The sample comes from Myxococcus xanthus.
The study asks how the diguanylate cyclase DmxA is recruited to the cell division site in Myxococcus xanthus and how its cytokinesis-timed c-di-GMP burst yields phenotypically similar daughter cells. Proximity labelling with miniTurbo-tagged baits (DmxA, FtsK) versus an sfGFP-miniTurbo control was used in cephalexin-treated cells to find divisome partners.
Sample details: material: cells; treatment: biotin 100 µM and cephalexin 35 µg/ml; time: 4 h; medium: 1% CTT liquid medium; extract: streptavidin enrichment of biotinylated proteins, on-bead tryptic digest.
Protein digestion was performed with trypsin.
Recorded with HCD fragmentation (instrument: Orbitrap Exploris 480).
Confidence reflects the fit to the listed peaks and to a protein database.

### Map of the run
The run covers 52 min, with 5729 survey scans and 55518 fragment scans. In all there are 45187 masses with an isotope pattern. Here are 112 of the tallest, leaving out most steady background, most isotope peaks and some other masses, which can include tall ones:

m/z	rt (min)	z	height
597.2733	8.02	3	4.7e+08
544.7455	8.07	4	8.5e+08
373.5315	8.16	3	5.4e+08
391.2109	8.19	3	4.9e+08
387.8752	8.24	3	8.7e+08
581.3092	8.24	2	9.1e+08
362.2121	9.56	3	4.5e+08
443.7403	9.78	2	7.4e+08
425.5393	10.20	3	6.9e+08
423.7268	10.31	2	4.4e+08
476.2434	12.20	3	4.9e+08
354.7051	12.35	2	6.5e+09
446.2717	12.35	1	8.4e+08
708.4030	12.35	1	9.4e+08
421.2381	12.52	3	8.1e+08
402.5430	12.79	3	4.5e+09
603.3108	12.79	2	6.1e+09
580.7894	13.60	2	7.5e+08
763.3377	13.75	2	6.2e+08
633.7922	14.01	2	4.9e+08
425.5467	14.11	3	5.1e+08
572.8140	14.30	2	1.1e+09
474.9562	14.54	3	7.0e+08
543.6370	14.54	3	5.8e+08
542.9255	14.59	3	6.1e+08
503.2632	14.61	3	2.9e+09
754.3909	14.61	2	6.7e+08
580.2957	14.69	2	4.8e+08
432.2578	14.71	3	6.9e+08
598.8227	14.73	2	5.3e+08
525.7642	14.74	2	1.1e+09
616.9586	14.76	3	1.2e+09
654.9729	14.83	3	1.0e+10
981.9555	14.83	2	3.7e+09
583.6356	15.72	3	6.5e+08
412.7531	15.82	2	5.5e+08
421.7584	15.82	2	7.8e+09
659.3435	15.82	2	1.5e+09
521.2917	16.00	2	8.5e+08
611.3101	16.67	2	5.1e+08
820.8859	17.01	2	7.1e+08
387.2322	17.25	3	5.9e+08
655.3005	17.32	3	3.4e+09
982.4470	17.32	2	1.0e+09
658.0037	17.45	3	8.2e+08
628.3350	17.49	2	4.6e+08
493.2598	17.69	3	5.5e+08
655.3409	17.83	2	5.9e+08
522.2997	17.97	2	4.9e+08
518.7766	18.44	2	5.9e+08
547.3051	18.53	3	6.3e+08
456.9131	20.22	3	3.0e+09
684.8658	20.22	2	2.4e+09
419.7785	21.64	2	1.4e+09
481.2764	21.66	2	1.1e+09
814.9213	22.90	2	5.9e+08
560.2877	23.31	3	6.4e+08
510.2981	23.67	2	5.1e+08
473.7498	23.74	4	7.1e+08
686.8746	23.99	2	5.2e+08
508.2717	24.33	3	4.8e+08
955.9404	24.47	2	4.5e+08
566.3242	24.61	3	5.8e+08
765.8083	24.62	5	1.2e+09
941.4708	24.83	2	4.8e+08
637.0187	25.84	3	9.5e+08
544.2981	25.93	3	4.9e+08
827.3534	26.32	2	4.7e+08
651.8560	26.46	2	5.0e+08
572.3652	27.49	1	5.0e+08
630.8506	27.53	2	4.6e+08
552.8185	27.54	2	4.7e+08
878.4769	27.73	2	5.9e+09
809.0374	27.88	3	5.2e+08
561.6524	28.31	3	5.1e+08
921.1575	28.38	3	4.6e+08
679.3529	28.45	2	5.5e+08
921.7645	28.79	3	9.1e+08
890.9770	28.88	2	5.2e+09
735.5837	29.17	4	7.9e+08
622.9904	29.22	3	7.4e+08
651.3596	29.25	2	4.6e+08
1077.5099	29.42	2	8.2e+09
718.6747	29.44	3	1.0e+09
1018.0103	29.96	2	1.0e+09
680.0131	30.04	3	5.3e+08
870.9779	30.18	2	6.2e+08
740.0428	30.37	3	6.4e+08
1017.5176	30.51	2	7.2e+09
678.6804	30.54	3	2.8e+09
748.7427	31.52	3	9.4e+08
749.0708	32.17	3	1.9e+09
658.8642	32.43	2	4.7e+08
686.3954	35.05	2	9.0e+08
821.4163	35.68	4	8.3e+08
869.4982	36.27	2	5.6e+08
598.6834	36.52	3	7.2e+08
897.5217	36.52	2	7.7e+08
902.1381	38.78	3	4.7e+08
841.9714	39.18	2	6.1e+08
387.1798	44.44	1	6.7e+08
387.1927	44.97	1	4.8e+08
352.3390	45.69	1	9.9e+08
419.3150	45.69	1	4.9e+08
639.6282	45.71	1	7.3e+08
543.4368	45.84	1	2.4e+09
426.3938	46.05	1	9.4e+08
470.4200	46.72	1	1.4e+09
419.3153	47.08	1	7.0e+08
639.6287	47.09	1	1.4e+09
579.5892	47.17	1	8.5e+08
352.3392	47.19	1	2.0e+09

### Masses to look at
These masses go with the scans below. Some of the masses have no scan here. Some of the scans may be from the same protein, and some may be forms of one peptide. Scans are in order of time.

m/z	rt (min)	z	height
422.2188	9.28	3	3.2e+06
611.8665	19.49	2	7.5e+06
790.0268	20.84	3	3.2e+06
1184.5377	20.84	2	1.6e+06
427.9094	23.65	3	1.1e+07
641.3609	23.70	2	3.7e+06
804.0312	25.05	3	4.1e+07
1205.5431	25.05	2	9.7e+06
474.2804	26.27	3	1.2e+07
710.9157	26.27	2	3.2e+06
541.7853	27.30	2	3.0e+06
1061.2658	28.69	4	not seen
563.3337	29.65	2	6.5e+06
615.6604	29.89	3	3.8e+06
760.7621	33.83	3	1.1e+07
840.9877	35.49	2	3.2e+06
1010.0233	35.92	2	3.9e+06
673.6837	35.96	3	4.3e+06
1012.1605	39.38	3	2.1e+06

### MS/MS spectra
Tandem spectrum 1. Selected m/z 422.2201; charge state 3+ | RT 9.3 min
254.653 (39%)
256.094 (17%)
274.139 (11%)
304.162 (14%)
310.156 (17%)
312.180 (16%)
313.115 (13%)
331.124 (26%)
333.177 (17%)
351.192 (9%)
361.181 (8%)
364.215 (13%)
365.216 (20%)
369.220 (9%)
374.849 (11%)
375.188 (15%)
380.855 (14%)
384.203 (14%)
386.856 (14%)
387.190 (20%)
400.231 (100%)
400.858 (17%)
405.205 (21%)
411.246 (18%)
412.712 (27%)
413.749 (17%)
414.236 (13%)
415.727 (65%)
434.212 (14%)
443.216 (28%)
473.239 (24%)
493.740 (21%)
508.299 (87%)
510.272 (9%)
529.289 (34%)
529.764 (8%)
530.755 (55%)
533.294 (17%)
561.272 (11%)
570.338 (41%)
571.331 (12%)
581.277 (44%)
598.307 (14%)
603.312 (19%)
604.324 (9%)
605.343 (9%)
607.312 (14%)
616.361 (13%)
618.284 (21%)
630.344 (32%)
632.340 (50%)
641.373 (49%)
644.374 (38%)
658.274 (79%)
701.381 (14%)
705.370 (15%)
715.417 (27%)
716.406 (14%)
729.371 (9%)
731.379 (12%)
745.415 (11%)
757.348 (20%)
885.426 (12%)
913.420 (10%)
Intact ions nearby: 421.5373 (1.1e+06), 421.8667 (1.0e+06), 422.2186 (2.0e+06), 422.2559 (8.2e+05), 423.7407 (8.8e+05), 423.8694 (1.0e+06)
Putative peptide: DGRAEEVPVHR - fair
Fragment matches: 254.653 = y4^2 | 312.180 = y2 | 411.246 = y3 | 508.299 = y4 | 658.274 = b6 | 757.348 = b7
Probable co-eluting peptide: SDAGIPQR (2+, m/z 422.22): 331.124 = b4 | 400.231 = y3 | 570.338 = y5 | 641.373 = y6

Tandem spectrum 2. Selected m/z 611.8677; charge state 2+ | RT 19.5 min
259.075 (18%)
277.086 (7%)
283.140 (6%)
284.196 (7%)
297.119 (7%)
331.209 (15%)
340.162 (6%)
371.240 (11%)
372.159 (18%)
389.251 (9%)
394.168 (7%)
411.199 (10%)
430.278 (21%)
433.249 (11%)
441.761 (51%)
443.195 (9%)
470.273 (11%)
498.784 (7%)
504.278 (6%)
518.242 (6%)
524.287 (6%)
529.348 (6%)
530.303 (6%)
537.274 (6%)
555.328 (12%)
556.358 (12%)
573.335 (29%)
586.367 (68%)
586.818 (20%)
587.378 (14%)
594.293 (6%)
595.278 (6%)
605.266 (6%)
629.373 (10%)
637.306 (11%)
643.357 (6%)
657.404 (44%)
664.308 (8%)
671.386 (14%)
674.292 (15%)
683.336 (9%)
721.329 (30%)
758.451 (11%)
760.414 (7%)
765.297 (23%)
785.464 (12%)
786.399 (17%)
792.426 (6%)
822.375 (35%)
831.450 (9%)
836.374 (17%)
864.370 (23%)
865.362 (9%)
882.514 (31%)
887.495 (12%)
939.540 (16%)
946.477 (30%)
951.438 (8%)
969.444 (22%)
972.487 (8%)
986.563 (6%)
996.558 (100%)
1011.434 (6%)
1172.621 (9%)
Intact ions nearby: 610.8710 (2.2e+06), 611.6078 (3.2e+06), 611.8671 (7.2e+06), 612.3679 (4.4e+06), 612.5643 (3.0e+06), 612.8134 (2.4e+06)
Putative peptide: LLGGPQAGVVVGR - firm
Fragment matches: 283.140 = int GPQ | 284.196 = b3 | 331.209 = y3 | 340.162 = int GGPQ | 430.278 = y4 | 433.249 = y9-NH3^2 | 441.761 = y9^2 | 470.273 = y10^2 | 498.784 = y11^2 | 529.348 = y5 | 555.328 = y12^2 | 586.367 = y6 | 657.404 = y7 | 785.464 = y8 | 882.514 = y9 | 939.540 = y10 | 996.558 = y11
Probable co-eluting peptide: YLDAMVQVQR (2+, m/z 611.82): 530.303 = y4 | 629.373 = y5 | 760.414 = y6 | 831.450 = y7 | 946.477 = y8

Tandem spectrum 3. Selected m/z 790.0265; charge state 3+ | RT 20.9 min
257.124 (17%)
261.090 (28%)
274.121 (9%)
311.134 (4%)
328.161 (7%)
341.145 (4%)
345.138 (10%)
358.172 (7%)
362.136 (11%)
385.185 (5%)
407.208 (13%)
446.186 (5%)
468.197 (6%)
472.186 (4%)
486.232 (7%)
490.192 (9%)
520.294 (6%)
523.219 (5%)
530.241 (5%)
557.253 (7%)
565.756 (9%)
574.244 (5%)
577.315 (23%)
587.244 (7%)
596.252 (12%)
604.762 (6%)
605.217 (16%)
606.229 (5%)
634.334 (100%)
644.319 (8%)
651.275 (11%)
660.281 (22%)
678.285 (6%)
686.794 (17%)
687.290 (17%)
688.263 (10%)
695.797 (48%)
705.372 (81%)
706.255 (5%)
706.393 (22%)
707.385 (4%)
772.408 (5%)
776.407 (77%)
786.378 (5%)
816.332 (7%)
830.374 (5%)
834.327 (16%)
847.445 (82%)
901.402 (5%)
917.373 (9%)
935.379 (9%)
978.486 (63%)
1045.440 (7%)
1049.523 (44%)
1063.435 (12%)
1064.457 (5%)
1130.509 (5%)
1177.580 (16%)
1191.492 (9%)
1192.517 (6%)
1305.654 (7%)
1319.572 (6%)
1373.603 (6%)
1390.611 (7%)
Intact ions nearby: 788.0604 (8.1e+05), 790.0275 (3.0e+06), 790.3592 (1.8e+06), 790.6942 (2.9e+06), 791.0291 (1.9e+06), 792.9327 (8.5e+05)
Putative peptide: METQDTQTQQQAMAAAGGITMR - firm
Fragment matches: 257.124 = int QQ | 261.090 = b2 | 274.121 = int AMA | 328.161 = int QQA | 345.138 = int TQD | 358.172 = int QTQ | 362.136 = b3 | 385.185 = int QQQ | 407.208 = y3 | 446.186 = int TQDT | 472.186 = b4-H2O | 486.232 = int QTQQ | 490.192 = b4 | 520.294 = y4 | 577.315 = y5 | 605.217 = b5 | 634.334 = y6 | 644.319 = y13-H2O^2 | 688.263 = b6-H2O | 705.372 = y7 | 776.407 = y8 | 834.327 = b7 | 847.445 = y9 | 917.373 = b8-H2O | 935.379 = b8 | 978.486 = y10 | 1049.523 = y11 | 1063.435 = b9 | 1177.580 = y12 | 1191.492 = b10 | 1305.654 = y13

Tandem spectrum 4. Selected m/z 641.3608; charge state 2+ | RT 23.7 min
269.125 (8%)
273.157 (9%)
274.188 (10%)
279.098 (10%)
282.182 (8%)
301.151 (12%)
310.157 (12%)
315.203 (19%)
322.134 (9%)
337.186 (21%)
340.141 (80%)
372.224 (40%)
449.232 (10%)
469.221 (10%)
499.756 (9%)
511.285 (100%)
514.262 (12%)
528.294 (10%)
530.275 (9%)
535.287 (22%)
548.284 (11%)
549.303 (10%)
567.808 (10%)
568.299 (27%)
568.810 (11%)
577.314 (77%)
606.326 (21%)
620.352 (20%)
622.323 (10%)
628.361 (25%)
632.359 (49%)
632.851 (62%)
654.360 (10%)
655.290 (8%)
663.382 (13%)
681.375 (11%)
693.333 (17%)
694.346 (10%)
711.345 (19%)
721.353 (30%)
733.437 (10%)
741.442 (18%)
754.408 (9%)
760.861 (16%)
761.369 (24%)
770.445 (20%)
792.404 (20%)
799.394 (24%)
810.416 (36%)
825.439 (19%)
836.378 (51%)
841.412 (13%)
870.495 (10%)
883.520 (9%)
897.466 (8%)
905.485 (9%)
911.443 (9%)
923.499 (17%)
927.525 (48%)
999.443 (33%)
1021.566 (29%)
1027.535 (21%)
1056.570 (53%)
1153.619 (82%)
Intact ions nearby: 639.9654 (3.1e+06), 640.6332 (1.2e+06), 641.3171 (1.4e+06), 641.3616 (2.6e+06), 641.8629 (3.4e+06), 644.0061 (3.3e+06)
Putative peptide: KPEWLK(bio)VR - good
Fragment matches: 274.188 = y2 | 337.186 = b3-H2O | 577.314 = y7^2 | 628.361 = y3 | 632.359 = parent-H2O^2 | 632.851 = parent-NH3^2 | 654.360 = b5 | 741.442 = y4 | 927.525 = y5 | 1056.570 = y6 | 1153.619 = y7

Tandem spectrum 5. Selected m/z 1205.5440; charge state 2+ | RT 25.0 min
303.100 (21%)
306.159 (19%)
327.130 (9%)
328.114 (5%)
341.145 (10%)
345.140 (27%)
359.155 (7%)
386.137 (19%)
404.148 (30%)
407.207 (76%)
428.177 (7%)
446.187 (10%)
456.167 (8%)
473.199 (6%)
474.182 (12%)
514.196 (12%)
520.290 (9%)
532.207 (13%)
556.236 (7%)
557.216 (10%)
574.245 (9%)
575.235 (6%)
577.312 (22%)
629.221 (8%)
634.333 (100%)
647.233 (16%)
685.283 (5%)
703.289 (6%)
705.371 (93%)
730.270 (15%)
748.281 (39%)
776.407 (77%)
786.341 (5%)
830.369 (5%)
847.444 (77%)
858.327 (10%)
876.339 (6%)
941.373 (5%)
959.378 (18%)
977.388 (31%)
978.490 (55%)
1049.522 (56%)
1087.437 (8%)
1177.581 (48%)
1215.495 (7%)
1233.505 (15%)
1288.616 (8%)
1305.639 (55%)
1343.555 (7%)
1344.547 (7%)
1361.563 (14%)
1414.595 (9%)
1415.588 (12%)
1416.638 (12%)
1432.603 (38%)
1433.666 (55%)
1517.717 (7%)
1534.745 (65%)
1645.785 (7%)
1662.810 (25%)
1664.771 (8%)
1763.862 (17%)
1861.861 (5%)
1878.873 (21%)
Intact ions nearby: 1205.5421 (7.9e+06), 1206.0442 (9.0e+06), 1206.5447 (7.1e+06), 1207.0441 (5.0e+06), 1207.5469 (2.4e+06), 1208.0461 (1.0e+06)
Compared with scan 3, this peptide measures about 42.02 Da heavier. Recurring here: that scan's y6, y7, y8, y9, y10, y11, y12 and y13. Moved by the same mass: that scan's b2 to 303.100, b3 to 404.148, b4 to 532.207, b5 to 647.233, b7 to 876.339.
Putative peptide: (ac)-METQDTQTQQQAMAAAGGITMR - firm
Fragment matches: 303.100 = b2 | 306.159 = y2 | 327.130 = int TQD-H2O | 341.145 = int ETQ-H2O | 345.140 = int TQD | 359.155 = int ETQ | 386.137 = b3-H2O | 404.148 = b3 | 407.207 = y3 | 446.187 = int TQDT | 473.199 = int QDTQ | 474.182 = int ETQD | 514.196 = b4-H2O | 520.290 = y4 | 532.207 = b4 | 577.312 = y5 | 629.221 = b5-H2O | 634.333 = y6 | 647.233 = b5 | 705.371 = y7 | 730.270 = b6-H2O | 748.281 = b6 | 776.407 = y8 | 847.444 = y9 | 858.327 = b7-H2O | 876.339 = b7 | 959.378 = b8-H2O | 977.388 = b8 | 978.490 = y10 | 1049.522 = y11 | 1087.437 = b9-H2O | 1177.581 = y12 | 1215.495 = b10-H2O | 1233.505 = b10 | 1288.616 = y13-NH3 | 1305.639 = y13 | 1343.555 = b11-H2O | 1344.547 = b11-NH3 | 1361.563 = b11 | 1414.595 = b12-H2O | 1415.588 = b12-H2O isotope | 1432.603 = b12 | 1517.717 = y15-NH3 | 1534.745 = y15 | 1645.785 = y16-NH3 | 1662.810 = y16 | 1763.862 = y17 | 1861.861 = y18-NH3 | 1878.873 = y18

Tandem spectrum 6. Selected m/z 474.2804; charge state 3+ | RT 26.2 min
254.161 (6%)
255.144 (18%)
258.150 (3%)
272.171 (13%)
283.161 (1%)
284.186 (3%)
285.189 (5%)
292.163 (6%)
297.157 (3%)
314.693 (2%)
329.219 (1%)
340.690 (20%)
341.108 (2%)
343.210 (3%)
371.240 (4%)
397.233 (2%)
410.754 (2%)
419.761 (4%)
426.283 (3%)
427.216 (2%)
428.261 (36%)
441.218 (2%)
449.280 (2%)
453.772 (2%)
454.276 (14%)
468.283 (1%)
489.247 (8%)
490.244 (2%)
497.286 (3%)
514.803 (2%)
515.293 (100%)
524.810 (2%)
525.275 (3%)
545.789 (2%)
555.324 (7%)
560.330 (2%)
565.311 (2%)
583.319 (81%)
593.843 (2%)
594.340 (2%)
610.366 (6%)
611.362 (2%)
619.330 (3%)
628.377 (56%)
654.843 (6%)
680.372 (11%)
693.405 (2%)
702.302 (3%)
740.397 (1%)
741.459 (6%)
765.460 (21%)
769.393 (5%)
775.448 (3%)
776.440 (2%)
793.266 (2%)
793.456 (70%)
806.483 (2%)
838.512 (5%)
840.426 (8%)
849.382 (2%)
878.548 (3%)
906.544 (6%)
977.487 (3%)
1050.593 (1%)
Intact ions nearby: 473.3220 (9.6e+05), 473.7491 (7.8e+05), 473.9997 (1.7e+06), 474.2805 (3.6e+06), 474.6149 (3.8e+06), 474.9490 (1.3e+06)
Putative peptide: RPSLEPLLSGVPR - firm
Fragment matches: 254.161 = b2 | 255.144 = y2-NH3 | 258.150 = y5^2 | 272.171 = y2 | 283.161 = b5-H2O^2 | 292.163 = b5^2 | 314.693 = y6^2 | 340.690 = b6^2 | 371.240 = y3 | 397.233 = b7^2 | 410.754 = y8-H2O^2 | 419.761 = y8^2 | 426.283 = a4 | 427.216 = int PSLE | 428.261 = y4 | 453.772 = b8^2 | 454.276 = b4 | 468.283 = int PLLSG | 497.286 = b9^2 | 515.293 = y5 | 555.324 = a5 | 565.311 = b5-H2O | 583.319 = b5 | 610.366 = y6-H2O | 628.377 = y6 | 680.372 = b6 | 741.459 = y7 | 765.460 = a7 | 775.448 = b7-H2O | 793.456 = b7 | 838.512 = y8 | 878.548 = a8 | 906.544 = b8 | 1050.593 = b10
Probable co-eluting peptide: LQGDGLAFIHAGGTLHER (4+, m/z 473.75): 441.218 = y3 | 769.393 = y7 | 840.426 = y8 | 977.487 = y9

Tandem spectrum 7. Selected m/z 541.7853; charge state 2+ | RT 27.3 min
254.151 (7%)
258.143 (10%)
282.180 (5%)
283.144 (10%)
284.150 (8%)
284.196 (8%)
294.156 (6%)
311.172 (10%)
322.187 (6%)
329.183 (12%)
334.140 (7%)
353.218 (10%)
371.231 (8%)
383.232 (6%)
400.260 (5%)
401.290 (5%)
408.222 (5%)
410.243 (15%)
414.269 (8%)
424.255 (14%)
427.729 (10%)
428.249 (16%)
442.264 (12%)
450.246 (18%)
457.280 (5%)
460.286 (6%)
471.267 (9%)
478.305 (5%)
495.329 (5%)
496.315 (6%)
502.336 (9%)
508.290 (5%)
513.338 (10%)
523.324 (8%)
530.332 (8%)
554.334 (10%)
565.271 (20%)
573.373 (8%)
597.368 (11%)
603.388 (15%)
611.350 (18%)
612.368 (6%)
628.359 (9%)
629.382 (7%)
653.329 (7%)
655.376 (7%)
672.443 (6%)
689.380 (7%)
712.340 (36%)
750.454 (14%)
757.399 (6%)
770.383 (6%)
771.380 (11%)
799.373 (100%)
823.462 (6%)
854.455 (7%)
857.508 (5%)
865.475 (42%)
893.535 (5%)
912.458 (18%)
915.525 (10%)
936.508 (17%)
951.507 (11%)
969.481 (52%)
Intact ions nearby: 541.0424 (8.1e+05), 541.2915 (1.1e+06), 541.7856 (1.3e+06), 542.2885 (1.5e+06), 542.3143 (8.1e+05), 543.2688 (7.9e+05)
Putative peptide: LGLSFDQFR - firm
Fragment matches: 258.143 = int GLS | 283.144 = y4^2 | 284.196 = b3 | 322.187 = y2 | 353.218 = b4-H2O | 371.231 = b4 | 450.246 = y3 | 565.271 = y4 | 712.340 = y5 | 799.373 = y6 | 912.458 = y7 | 969.481 = y8
Probable co-eluting peptide: FADFTLITR (2+, m/z 542.29): 334.140 = b3 | 502.336 = y4 | 750.454 = y6 | 865.475 = y7

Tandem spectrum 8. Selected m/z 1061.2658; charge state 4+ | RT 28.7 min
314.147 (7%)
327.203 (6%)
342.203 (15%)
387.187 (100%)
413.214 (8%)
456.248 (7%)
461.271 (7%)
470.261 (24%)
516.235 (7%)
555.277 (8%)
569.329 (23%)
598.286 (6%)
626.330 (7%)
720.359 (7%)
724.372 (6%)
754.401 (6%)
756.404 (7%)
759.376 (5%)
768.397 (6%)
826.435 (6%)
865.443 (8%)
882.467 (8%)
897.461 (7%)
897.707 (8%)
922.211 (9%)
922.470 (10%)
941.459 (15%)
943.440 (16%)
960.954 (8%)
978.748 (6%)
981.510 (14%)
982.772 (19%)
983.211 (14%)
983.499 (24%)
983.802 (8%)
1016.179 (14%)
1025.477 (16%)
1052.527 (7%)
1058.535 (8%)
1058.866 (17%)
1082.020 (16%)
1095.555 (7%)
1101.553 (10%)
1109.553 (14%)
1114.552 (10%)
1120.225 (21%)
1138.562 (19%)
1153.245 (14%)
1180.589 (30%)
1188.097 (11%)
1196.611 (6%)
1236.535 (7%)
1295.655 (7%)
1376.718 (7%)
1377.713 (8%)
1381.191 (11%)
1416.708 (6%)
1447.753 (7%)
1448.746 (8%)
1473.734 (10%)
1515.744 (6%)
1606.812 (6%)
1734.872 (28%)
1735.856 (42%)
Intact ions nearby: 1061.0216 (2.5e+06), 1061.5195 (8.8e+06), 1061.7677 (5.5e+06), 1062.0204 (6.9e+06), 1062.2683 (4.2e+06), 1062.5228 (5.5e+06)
Putative peptide: unassigned

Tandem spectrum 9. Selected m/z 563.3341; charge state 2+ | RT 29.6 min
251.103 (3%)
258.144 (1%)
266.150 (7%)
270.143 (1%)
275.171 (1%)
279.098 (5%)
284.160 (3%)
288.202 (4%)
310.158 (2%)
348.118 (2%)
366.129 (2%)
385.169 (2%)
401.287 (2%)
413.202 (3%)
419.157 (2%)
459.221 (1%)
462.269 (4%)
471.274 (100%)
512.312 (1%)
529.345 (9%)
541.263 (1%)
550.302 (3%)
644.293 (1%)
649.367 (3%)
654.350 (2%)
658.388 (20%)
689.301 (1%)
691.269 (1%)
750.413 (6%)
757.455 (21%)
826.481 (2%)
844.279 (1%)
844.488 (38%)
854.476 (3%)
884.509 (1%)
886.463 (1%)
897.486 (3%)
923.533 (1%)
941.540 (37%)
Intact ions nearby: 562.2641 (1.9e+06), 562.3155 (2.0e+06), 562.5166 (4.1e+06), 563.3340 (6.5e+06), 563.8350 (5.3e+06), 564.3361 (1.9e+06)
Putative peptide: ALPSVEQLLR - firm
Fragment matches: 266.150 = int PSV-H2O | 284.160 = int PSV | 288.202 = y2 | 401.287 = y3 | 413.202 = int PSVE | 462.269 = y8-H2O^2 | 471.274 = y8^2 | 529.345 = y4 | 541.263 = int PSVEQ | 658.388 = y5 | 757.455 = y6 | 826.481 = y7-H2O | 844.488 = y7 | 923.533 = y8-H2O | 941.540 = y8

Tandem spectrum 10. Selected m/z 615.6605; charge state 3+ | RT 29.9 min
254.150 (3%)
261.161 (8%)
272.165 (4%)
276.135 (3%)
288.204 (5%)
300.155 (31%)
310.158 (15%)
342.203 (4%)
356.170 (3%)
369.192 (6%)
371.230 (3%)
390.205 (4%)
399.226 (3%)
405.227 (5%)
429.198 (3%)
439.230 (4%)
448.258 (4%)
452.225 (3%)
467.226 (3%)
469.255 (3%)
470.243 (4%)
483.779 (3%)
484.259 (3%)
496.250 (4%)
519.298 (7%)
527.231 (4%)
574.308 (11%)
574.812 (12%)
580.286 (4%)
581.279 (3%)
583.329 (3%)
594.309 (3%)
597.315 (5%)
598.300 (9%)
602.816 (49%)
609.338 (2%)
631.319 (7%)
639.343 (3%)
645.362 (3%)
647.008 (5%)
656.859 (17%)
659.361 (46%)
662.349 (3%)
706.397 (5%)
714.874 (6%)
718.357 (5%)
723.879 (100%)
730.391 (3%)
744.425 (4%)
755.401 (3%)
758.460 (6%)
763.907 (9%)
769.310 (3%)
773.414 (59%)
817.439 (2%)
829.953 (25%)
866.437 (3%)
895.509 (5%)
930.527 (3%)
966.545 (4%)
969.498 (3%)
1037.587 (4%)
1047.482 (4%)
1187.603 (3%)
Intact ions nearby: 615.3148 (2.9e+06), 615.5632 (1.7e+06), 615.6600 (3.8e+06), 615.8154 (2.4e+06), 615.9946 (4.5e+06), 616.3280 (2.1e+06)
Putative peptide: GELVEIGGGFRVPEVMR - firm
Fragment matches: 300.155 = b3 | 342.203 = int ELV | 371.230 = a4 | 399.226 = b4 | 405.227 = y3 | 574.308 = y10^2 | 574.812 = y10^2 isotope | 594.309 = y11-NH3^2 | 602.816 = y11^2 | 631.319 = y5 | 659.361 = y12^2 | 714.874 = y13-H2O^2 | 723.879 = y13^2 | 730.391 = y6 | 755.401 = b8 | 773.414 = y14^2 | 829.953 = y15^2 | 1187.603 = y11-NH3

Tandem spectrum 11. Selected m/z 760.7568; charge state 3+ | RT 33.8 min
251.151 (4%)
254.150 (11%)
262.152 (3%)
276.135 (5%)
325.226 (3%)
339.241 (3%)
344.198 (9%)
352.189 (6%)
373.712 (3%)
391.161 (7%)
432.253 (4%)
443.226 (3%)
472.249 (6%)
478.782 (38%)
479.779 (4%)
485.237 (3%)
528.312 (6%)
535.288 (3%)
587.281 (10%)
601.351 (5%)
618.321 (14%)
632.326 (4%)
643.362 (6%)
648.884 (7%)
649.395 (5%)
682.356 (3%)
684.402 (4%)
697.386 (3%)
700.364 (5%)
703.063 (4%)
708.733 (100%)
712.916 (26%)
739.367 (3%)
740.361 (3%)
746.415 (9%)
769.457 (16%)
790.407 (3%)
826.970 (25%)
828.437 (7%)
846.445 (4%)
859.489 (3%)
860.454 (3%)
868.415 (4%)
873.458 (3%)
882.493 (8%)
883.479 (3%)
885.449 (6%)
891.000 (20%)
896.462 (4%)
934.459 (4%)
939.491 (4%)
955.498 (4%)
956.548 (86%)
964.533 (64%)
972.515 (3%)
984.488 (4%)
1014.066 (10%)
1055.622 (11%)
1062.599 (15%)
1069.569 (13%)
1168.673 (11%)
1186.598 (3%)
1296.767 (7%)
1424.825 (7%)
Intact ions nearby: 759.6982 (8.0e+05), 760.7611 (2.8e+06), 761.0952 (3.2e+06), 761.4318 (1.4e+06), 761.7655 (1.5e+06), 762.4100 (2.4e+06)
Putative peptide: GVPVFQDLGAGALVPLKGEGLSR - good
Fragment matches: 254.150 = b3 | 262.152 = y2 | 276.135 = int FQ | 339.241 = int PLK | 344.198 = int PVF | 373.712 = y7^2 | 391.161 = int FQD | 432.253 = y4 | 478.782 = y9^2 | 528.312 = y10^2 | 587.281 = int PVFQD | 618.321 = y6 | 648.884 = y13^2 | 684.402 = y14^2 | 700.364 = int PVFQDL | 708.733 = y21^3 | 712.916 = y15^2 | 746.415 = y7 | 769.457 = y16^2 | 826.970 = y17^2 | 859.489 = y8 | 882.493 = y18-NH3^2 | 891.000 = y18^2 | 896.462 = b9-NH3 | 956.548 = y9 | 964.533 = y19^2 | 1014.066 = y20^2 | 1055.622 = y10 | 1062.599 = y21^2 | 1296.767 = y13 | 1424.825 = y15

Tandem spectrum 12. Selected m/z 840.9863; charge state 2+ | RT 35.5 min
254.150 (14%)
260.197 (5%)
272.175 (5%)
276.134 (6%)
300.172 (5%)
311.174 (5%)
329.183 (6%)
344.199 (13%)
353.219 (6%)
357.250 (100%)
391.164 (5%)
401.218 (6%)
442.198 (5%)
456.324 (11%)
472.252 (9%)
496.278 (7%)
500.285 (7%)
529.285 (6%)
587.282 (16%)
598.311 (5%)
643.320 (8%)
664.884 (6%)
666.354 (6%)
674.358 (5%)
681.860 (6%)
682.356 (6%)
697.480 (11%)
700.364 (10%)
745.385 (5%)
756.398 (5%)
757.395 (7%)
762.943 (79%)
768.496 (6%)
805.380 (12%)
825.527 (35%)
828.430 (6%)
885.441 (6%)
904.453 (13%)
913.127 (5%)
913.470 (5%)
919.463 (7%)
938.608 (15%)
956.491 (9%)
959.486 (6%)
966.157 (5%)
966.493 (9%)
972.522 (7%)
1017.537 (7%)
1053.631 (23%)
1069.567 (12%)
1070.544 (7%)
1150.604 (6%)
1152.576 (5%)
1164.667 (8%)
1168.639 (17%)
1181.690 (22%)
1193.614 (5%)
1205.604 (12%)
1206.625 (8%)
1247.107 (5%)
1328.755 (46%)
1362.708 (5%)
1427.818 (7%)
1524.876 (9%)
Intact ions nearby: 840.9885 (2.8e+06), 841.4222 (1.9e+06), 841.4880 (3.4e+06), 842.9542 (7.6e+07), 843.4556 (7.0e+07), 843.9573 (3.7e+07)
Against scan 11, this peptide measures about 599.29 Da lighter. Recurring here: that scan's b3. Shifted by that mass, divided by the ion's charge: that scan's y8 to 260.197 (y2 here), y9 to 357.250 (y3 here), y10 to 456.324 (y4 here), y15 to 825.527 (y9 here), y19^2 to 664.884 (y13^2 here).
Putative peptide: GVPVFQDLGAGALVPLK - firm
Fragment matches: 254.150 = b3 | 260.197 = y2 | 276.134 = int FQ | 344.199 = int PVF | 353.219 = b4 | 357.250 = y3 | 391.164 = int FQD | 456.324 = y4 | 472.252 = int PVFQ | 500.285 = b5 | 587.282 = int PVFQD | 664.884 = y13^2 | 700.364 = int PVFQDL | 762.943 = y15^2 | 768.496 = y8 | 825.527 = y9 | 913.470 = b9 | 938.608 = y10 | 966.493 = b10-H2O | 1053.631 = y11 | 1164.667 = y12-NH3 | 1181.690 = y12 | 1328.755 = y13 | 1427.818 = y14 | 1524.876 = y15

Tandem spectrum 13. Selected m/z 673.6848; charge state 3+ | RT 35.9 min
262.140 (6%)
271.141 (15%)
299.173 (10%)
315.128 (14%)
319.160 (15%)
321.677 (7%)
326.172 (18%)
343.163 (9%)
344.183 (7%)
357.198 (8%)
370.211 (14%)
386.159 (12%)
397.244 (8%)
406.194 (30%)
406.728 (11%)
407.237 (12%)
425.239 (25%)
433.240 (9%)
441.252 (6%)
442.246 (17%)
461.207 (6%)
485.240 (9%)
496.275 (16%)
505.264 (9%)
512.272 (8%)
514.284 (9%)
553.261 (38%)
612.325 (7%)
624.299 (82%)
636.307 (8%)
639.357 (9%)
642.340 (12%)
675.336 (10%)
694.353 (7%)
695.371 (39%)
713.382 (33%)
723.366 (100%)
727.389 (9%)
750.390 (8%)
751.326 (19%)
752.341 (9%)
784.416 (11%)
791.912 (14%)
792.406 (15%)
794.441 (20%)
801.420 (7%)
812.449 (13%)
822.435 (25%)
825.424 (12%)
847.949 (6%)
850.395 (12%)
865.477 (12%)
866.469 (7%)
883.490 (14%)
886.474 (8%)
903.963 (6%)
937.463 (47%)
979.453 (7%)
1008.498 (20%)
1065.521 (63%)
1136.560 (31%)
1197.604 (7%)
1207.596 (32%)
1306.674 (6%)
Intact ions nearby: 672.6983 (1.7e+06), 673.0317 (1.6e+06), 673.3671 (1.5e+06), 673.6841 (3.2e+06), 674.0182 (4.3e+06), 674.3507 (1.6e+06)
Putative peptide: ELTVAQAVAAGADVVAFSGDK - firm
Fragment matches: 262.140 = y2 | 271.141 = int AQA | 299.173 = int VAQ | 315.128 = int AGAD | 319.160 = y3 | 326.172 = b3-H2O | 343.163 = int GADV | 344.183 = b3 | 370.211 = int VAQA | 406.194 = y4 | 425.239 = b4-H2O | 496.275 = b5-H2O | 514.284 = b5 | 553.261 = y5 | 624.299 = y6 | 642.340 = b6 | 695.371 = b7-H2O | 713.382 = b7 | 723.366 = y7 | 794.441 = b8-H2O | 812.449 = b8 | 822.435 = y8 | 865.477 = b9-H2O | 866.469 = b9-NH3 | 883.490 = b9 | 937.463 = y9 | 1008.498 = y10 | 1065.521 = y11 | 1136.560 = y12 | 1197.604 = b13 | 1207.596 = y13 | 1306.674 = y14

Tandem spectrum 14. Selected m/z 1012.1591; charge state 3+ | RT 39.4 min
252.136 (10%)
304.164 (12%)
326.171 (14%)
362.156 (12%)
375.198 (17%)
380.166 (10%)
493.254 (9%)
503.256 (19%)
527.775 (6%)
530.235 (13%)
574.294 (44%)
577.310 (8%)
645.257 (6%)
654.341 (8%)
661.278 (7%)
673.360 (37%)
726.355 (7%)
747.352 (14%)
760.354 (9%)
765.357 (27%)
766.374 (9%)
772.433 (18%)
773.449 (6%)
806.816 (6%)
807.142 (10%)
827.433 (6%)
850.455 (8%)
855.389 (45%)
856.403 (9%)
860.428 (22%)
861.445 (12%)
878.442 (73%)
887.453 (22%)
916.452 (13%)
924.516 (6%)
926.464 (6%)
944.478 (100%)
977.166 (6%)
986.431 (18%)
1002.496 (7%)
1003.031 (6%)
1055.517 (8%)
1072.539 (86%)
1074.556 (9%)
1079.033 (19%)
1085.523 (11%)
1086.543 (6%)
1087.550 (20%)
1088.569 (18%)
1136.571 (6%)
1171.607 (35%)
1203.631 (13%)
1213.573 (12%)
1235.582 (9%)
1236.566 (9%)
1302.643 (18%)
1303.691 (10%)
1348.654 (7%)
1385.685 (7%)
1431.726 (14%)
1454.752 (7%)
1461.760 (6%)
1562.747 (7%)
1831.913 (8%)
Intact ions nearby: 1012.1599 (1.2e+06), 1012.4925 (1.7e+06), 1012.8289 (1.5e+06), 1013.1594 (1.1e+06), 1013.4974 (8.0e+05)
Putative peptide: MTFLSGQIPLDPATMEMVQGDVVAQAER - firm
Fragment matches: 252.136 = y4^2 | 304.164 = y2 | 326.171 = int PLD | 362.156 = b3-H2O | 375.198 = y3 | 380.166 = b3 | 493.254 = b4 | 503.256 = y4 | 527.775 = y10-H2O^2 | 574.294 = y5 | 577.310 = y11-H2O^2 | 673.360 = y6 | 747.352 = b7-H2O | 765.357 = b7 | 772.433 = y7 | 850.455 = a8 | 860.428 = b8-H2O | 878.442 = b8 | 887.453 = y8 | 916.452 = y17^2 | 926.464 = y9-H2O | 944.478 = y9 | 1055.517 = y10-NH3 | 1072.539 = y10 | 1079.033 = y20^2 | 1088.569 = b10 | 1171.607 = y11 | 1203.631 = b11 | 1302.643 = y12 | 1454.752 = b14-H2O | 1562.747 = y14

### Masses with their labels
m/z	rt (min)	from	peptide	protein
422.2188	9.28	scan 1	DGRAEEVPVHR (uncertain)	selA, if the peptide is right
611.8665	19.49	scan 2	LLGGPQAGVVVGR	selA
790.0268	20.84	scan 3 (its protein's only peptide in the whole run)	METQDTQTQQQAMAAAGGITMR	rpsB (rests on one peptide)
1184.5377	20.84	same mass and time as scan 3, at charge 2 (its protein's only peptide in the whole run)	METQDTQTQQQAMAAAGGITMR	rpsB (rests on one peptide)
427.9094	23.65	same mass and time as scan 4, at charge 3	KPEWLK(bio)VR	lipA
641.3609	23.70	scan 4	KPEWLK(bio)VR	lipA
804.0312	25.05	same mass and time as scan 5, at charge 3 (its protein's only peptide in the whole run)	(ac)-METQDTQTQQQAMAAAGGITMR	rpsB (rests on one peptide)
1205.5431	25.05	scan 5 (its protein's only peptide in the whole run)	(ac)-METQDTQTQQQAMAAAGGITMR	rpsB (rests on one peptide)
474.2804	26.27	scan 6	RPSLEPLLSGVPR	selA
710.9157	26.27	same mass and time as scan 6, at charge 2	RPSLEPLLSGVPR	selA
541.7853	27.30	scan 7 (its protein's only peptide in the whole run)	LGLSFDQFR	AAA family ATPase (A0A7Y4ICK4) (rests on one peptide)
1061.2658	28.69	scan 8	no label	-
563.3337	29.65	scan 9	ALPSVEQLLR	selA
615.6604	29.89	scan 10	GELVEIGGGFRVPEVMR	selA
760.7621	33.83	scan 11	GVPVFQDLGAGALVPLKGEGLSR	selA
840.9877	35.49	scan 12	GVPVFQDLGAGALVPLK	selA
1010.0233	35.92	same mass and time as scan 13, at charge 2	ELTVAQAVAAGADVVAFSGDK	selA
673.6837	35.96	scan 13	ELTVAQAVAAGADVVAFSGDK	selA
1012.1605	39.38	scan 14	MTFLSGQIPLDPATMEMVQGDVVAQAER	dfrA

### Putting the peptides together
- Scans 2, 6, 9, 10, 11, 12 and 13: 7 peptides of L-seryl-tRNA(Sec) selenium transferase (selA, Q1D729). These scans cover residues 18-40, 178-194 and 255-311 of its 465 residues. Scan 1 may belong here too.